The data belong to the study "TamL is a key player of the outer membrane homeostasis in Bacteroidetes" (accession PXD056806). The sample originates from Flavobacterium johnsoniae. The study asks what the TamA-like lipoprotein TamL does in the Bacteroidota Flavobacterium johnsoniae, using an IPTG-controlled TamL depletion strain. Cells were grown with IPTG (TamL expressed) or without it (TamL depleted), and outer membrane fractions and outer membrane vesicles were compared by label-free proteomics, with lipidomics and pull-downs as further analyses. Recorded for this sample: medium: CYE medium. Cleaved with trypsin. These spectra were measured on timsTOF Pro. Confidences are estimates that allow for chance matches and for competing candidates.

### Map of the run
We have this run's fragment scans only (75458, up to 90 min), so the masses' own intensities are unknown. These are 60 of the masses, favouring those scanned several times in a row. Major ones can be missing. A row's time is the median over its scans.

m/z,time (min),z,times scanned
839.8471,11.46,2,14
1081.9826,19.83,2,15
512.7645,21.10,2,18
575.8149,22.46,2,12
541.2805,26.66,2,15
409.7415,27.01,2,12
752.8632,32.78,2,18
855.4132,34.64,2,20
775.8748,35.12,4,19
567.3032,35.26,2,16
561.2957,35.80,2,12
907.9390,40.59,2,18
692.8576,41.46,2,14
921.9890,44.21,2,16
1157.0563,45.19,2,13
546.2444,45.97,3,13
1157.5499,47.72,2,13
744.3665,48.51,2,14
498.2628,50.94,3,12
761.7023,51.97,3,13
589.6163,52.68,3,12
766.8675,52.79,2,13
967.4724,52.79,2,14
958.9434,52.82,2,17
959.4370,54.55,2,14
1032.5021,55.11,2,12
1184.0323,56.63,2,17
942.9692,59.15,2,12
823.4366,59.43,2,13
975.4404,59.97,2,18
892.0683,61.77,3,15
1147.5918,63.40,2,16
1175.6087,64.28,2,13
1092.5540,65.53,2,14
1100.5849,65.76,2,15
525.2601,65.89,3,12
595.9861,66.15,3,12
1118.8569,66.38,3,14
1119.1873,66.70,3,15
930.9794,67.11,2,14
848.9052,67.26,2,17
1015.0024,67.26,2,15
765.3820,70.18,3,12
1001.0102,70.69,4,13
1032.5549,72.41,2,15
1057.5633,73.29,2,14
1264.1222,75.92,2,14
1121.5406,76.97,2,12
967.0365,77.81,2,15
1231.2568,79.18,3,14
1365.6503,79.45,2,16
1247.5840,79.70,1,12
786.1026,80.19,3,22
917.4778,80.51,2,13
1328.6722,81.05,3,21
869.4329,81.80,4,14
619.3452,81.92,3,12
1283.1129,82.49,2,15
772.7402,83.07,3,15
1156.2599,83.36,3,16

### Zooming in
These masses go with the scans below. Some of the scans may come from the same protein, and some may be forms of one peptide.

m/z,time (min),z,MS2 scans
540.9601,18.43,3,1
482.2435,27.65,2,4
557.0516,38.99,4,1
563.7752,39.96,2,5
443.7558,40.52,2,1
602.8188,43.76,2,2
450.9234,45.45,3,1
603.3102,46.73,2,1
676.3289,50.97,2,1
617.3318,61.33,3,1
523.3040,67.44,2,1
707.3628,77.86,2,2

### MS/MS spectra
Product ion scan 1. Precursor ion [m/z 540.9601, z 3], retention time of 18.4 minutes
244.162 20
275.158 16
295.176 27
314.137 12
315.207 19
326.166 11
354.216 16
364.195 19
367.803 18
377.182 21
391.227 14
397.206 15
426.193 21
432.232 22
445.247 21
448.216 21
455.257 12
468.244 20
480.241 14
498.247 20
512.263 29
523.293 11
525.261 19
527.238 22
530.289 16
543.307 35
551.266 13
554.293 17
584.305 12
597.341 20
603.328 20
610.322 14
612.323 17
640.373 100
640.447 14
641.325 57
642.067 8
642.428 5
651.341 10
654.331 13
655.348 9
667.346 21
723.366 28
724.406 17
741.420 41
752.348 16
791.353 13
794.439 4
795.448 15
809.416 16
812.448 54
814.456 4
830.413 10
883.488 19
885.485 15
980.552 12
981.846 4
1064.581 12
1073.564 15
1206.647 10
Best match: SAEKPQPAATPVEAPK
Conf.: 99%
Protein: WG repeat-containing protein (Fjoh_1108, A5FKY2)
Interpreted peaks:
m/z 244.162: y2
m/z 315.207: y3
m/z 354.216: int KPQ
m/z 397.206: int PVEA
m/z 543.307: y5
m/z 603.328: y12++
m/z 640.373: y6
m/z 641.325: b6
m/z 741.420: y7
m/z 794.439: y8-H2O
m/z 809.416: b8
m/z 812.448: y8
m/z 883.488: y9
m/z 980.552: y10

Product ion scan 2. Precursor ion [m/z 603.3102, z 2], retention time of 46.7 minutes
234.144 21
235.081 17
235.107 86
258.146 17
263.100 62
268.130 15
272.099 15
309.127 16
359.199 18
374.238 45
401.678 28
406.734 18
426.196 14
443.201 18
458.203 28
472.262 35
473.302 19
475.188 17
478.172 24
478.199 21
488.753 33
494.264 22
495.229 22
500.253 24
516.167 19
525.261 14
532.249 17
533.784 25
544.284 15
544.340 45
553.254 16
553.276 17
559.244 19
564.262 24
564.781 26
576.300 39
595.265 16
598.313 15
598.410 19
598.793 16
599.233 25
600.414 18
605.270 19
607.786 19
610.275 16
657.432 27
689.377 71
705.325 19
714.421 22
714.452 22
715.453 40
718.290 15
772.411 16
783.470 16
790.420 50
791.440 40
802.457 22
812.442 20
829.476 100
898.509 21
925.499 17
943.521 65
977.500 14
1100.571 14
Best match: DFNN(+0.98)GIAVVQK
Conf.: 99%
Protein: WG repeat-containing protein (Fjoh_1108, A5FKY2)
Interpreted peaks:
m/z 235.107: a2
m/z 258.146: y2-NH3
m/z 263.100: b2
m/z 374.238: y3
m/z 406.734: y8-NH3++
m/z 472.262: y9++
m/z 473.302: y4
m/z 544.340: y5
m/z 657.432: y6
m/z 714.452: y7
m/z 812.442: y8-NH3
m/z 829.476: y8
m/z 943.521: y9

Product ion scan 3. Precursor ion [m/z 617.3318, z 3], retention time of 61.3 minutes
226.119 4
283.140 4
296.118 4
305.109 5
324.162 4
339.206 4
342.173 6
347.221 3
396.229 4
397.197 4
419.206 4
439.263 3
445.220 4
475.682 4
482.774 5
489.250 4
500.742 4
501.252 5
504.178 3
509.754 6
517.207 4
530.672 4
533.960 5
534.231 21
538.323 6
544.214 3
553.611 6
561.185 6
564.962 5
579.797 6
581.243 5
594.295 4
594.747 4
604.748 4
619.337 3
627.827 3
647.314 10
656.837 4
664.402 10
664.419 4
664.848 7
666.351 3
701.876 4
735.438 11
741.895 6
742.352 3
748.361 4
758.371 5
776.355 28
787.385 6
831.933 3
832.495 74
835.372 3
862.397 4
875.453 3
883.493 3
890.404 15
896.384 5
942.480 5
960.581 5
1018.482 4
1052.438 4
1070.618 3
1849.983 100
Best match: RFDDIENKPAGLFSIK
Conf.: 99%
Protein: Inorganic pyrophosphatase (ppa, A0A1M5GLT1)
Interpreted peaks:
m/z 226.119: int PAG
m/z 324.162: b5++
m/z 419.206: b3
m/z 500.742: b8-H2O++
m/z 509.754: b8++
m/z 517.207: b4-NH3
m/z 534.231: b4
m/z 647.314: b5
m/z 664.402: y6
m/z 735.438: y7
m/z 748.361: a6
m/z 776.355: b6
m/z 787.385: b14-NH3++
m/z 832.495: y8
m/z 890.404: b7
m/z 960.581: y9
m/z 1018.482: b8
m/z 1849.983: precursor

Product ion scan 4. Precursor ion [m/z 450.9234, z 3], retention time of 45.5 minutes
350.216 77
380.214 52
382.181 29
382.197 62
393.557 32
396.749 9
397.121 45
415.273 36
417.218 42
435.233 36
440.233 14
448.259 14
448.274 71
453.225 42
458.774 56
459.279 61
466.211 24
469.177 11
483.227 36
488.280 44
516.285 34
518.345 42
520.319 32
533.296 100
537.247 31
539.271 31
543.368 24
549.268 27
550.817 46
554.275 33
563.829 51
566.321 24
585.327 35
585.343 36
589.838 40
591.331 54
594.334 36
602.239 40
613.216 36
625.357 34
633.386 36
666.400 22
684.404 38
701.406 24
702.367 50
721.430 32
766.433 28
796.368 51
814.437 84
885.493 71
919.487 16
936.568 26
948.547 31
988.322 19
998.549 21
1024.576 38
Best match: TAIMHLVHTISK
Conf.: 99%
Protein: a variant or close relative of MFS transporter (BKM63_19265, A0A1J7CF00)
Interpreted peaks:
m/z 350.216: int HLV
m/z 417.218: b4
m/z 448.274: y4
m/z 453.225: int AIMH
m/z 458.774: y8-H2O++
m/z 459.279: y8-H2O++ isotope
m/z 533.296: y9++
m/z 554.275: b5
m/z 585.343: y5
m/z 589.838: y10++
m/z 625.357: y11++
m/z 666.400: y6-H2O
m/z 684.404: y6
m/z 766.433: b7

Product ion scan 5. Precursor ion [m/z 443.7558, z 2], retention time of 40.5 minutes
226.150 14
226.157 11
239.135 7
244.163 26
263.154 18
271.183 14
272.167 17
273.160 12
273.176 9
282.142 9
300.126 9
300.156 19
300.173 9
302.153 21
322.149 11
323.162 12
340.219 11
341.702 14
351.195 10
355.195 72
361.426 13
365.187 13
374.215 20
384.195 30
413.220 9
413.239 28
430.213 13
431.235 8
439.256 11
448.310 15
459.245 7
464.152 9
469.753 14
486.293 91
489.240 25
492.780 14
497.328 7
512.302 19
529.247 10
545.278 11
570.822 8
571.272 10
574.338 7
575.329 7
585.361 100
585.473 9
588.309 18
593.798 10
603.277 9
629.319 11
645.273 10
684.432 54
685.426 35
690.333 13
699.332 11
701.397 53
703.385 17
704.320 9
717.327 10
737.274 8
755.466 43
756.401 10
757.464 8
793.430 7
Best match: MAVVLEPK
Conf.: 99%
Protein: WG repeat-containing protein (Fjoh_1108, A5FKY2)
Interpreted peaks:
m/z 226.157: y2-H2O
m/z 244.163: y2
m/z 302.153: b3
m/z 355.195: y3-H2O
m/z 439.256: int VLEP
m/z 486.293: y4
m/z 585.361: y5
m/z 684.432: y6
m/z 755.466: y7

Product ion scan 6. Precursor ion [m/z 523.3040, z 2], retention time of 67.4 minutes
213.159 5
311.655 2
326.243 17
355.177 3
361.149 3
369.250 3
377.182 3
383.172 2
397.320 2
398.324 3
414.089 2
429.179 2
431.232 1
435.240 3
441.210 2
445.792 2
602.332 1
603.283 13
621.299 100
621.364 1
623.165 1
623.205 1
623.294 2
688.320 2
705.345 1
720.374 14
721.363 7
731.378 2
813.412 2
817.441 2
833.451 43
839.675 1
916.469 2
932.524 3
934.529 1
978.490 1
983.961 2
Best match: IVEAKPNKF
Conf.: 85%
Protein: MFS transporter (BKM63_19265, A0A1J7CF00)
Interpreted peaks:
m/z 213.159: b2
m/z 621.364: b6-NH3
m/z 833.451: y7
m/z 932.524: y8

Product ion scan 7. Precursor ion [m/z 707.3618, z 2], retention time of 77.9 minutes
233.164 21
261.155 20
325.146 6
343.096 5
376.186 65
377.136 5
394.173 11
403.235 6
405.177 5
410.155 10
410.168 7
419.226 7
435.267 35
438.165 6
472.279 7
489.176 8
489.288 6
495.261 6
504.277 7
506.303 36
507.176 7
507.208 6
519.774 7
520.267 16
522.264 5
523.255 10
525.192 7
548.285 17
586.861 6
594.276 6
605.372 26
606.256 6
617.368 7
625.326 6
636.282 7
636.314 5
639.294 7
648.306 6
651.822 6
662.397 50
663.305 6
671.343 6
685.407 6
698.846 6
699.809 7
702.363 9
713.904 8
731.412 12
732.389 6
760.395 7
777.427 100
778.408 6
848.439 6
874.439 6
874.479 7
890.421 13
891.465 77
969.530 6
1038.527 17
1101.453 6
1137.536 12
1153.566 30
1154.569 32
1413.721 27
Best match: LFDFNN(+0.98)GVAFIR
Conf.: 99%
Protein: WG repeat-containing protein (Fjoh_1108, A5FKY2)
Interpreted peaks:
m/z 233.164: a2
m/z 261.155: b2
m/z 376.186: b3
m/z 410.168: int FDF
m/z 435.267: y3
m/z 489.288: y4-NH3
m/z 495.261: a4
m/z 506.303: y4
m/z 519.774: y9++
m/z 523.255: b4
m/z 605.372: y5
m/z 662.397: y6
m/z 698.846: precursor-NH3++
m/z 760.395: y7-NH3
m/z 777.427: y7
m/z 874.439: y8-NH3
m/z 890.421: b8-H2O
m/z 891.465: y8
m/z 1038.527: y9
m/z 1153.566: y10
m/z 1154.569: y10 isotope
m/z 1413.721: precursor

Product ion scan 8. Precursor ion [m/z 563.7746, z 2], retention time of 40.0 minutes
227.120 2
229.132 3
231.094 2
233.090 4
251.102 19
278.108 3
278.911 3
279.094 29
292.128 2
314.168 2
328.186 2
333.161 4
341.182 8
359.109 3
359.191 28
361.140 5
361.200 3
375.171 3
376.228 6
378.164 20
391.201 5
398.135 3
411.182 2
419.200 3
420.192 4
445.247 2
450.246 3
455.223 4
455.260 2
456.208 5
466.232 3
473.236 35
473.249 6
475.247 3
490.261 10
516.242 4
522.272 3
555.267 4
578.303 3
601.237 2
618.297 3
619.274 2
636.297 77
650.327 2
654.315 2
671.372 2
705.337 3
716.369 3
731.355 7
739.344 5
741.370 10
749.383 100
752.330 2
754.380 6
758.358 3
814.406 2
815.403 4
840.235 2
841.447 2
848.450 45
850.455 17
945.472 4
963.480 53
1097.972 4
Best match: YDVLYNPDK
Conf.: 99%
Protein: Alpha-ketoglutarate decarboxylase (SAMN05444388_101693, A0A1M5H4P3)
Interpreted peaks:
m/z 251.102: a2
m/z 279.094: b2
m/z 328.186: int DVL
m/z 341.182: y3-H2O
m/z 359.191: y3
m/z 378.164: b3
m/z 455.223: y4-H2O
m/z 456.208: y4-NH3
m/z 473.236: y4
m/z 490.261: int VLYN
m/z 555.267: precursor-NH3++
m/z 618.297: y5-H2O
m/z 619.274: y5-NH3
m/z 636.297: y5
m/z 654.315: b5
m/z 749.383: y6
m/z 848.450: y7
m/z 945.472: y8-H2O
m/z 963.480: y8

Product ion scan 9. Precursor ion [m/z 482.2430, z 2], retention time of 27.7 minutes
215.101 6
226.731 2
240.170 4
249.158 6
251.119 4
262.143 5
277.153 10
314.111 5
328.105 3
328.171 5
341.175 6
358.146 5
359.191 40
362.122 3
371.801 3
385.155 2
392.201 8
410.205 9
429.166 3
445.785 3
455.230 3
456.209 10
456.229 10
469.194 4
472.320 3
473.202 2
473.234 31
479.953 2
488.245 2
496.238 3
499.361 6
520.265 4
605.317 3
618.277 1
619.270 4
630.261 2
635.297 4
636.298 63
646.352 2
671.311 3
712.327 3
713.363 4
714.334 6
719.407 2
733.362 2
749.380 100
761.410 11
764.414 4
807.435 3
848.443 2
Relative to scan 8, the neutral mass is about 163.06 Da lighter. The peaks in common include scan 8's y3, y4, y5, y6 and y7. Shifted by that mass: that scan's b3 to 215.101 (b2 here).
Best match: DVLYNPDK
Conf.: 99%
Protein: Alpha-ketoglutarate decarboxylase (SAMN05444388_101693, A0A1M5H4P3)
Interpreted peaks:
m/z 215.101: b2
m/z 249.158: int LY-CO
m/z 262.143: y2
m/z 277.153: int LY
m/z 359.191: y3
m/z 455.230: y4-H2O
m/z 456.209: y4-NH3
m/z 473.234: y4
m/z 488.245: int LYNP
m/z 618.277: y5-H2O
m/z 619.270: y5-NH3
m/z 636.298: y5
m/z 749.380: y6
m/z 848.443: y7

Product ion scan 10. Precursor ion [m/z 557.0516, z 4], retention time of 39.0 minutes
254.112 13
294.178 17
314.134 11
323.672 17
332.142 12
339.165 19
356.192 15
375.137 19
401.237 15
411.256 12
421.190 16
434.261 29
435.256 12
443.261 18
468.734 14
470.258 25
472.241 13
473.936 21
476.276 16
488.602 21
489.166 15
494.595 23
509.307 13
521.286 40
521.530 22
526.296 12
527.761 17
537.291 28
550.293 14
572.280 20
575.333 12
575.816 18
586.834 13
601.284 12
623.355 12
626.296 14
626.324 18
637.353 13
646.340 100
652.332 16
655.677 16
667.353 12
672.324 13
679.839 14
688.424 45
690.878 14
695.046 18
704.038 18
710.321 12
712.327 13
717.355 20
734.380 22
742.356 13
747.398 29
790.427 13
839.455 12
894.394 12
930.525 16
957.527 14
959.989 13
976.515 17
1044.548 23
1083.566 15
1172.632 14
Best match: VKDMIEHSLKPTVTPDTSVK
Conf.: 90%
Protein: KpsF/GutQ family protein (Fjoh_0282, A5FNA5)
Interpreted peaks:
m/z 314.134: int TPD
m/z 323.672: y6++
m/z 434.261: y4
m/z 586.834: y11++
m/z 646.340: y6
m/z 747.398: y7
m/z 790.427: b14++
m/z 1044.548: y10
m/z 1172.632: y11

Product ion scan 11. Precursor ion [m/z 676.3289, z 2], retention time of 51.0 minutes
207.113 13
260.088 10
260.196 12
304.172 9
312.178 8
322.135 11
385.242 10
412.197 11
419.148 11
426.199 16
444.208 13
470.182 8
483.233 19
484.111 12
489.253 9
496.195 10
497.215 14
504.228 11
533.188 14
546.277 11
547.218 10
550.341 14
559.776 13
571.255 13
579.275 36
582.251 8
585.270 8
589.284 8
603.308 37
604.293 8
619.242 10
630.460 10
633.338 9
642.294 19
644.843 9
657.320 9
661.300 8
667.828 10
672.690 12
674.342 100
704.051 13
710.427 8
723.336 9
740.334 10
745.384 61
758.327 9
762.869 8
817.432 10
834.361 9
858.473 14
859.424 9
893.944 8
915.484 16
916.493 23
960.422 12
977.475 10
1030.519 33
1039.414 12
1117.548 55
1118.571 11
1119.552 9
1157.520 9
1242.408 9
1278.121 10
Best match: SFSDGLAAVENGGK
Conf.: 99%
Protein: WG repeat-containing protein (Fjoh_1108, A5FKY2)
Interpreted peaks:
m/z 207.113: a2
m/z 260.088: int SDG
m/z 322.135: b3
m/z 419.148: b4-H2O
m/z 603.308: y6
m/z 657.320: y7-NH3
m/z 667.828: precursor-NH3++
m/z 674.342: y7
m/z 745.384: y8
m/z 858.473: y9
m/z 915.484: y10
m/z 977.475: b10
m/z 1030.519: y11
m/z 1117.548: y12

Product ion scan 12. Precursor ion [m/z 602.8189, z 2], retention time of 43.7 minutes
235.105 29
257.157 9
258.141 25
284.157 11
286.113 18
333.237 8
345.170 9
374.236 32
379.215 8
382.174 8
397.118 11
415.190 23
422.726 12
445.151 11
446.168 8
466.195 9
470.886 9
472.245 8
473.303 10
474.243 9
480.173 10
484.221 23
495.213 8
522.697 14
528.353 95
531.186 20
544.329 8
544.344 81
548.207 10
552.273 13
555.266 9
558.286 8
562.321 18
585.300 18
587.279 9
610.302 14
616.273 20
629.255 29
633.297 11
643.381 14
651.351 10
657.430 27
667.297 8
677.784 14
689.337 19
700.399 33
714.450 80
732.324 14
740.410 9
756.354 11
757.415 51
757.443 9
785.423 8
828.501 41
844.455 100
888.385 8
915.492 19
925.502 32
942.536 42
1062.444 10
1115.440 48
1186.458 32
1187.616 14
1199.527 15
Compared with scan 2, the neutral mass is about 0.98 Da lighter. Recurring here: that scan's y3, y4, y5, y6 and y7. Shifted by that mass: that scan's y8 to 828.501, y9 to 942.536.
Best match: DFNNGIAVVQK
Conf.: 99%
Protein: WG repeat-containing protein (Fjoh_1108, A5FKY2)
Interpreted peaks:
m/z 235.105: a2
m/z 258.141: y2-NH3
m/z 286.113: int NNG
m/z 374.236: y3
m/z 473.303: y4
m/z 531.186: b5-NH3
m/z 544.344: y5
m/z 548.207: b5
m/z 657.430: y6
m/z 714.450: y7
m/z 732.324: b7
m/z 828.501: y8
m/z 925.502: y9-NH3
m/z 942.536: y9

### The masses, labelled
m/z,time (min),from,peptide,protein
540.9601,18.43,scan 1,SAEKPQPAATPVEAPK,WG repeat-containing protein (A5FKY2)
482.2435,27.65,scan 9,DVLYNPDK,Alpha-ketoglutarate decarboxylase (A0A1M5H4P3)
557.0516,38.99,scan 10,VKDMIEHSLKPTVTPDTSVK,KpsF/GutQ family protein (A5FNA5)
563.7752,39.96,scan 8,YDVLYNPDK,Alpha-ketoglutarate decarboxylase (A0A1M5H4P3)
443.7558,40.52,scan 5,MAVVLEPK,WG repeat-containing protein (A5FKY2)
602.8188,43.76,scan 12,DFNNGIAVVQK,WG repeat-containing protein (A5FKY2)
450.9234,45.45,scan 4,TAIMHLVHTISK,a variant or close relative of MFS transporter (A0A1J7CF00)
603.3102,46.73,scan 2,DFNN(+0.98)GIAVVQK,WG repeat-containing protein (A5FKY2)
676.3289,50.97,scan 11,SFSDGLAAVENGGK,WG repeat-containing protein (A5FKY2)
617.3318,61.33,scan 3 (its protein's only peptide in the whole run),RFDDIENKPAGLFSIK,ppa (rests on one peptide)
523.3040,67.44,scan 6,IVEAKPNKF,MFS transporter (A0A1J7CF00)
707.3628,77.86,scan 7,LFDFNN(+0.98)GVAFIR,WG repeat-containing protein (A5FKY2)

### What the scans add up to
- Scans 1, 2, 5, 7, 11 and 12: 5 peptides of WG repeat-containing protein (Fjoh_1108, A5FKY2). These scans cover residues 50-63, 84-94, 116-127, 139-146 and 372-387 of its 409 residues.
- Scans 4 and 6: 2 peptides of MFS transporter (BKM63_19265, A0A1J7CF00) or of its close relatives.
- Scans 8 and 9: 2 peptides of Alpha-ketoglutarate decarboxylase (SAMN05444388_101693, A0A1M5H4P3). These scans cover residues 160-168 of its 183 residues.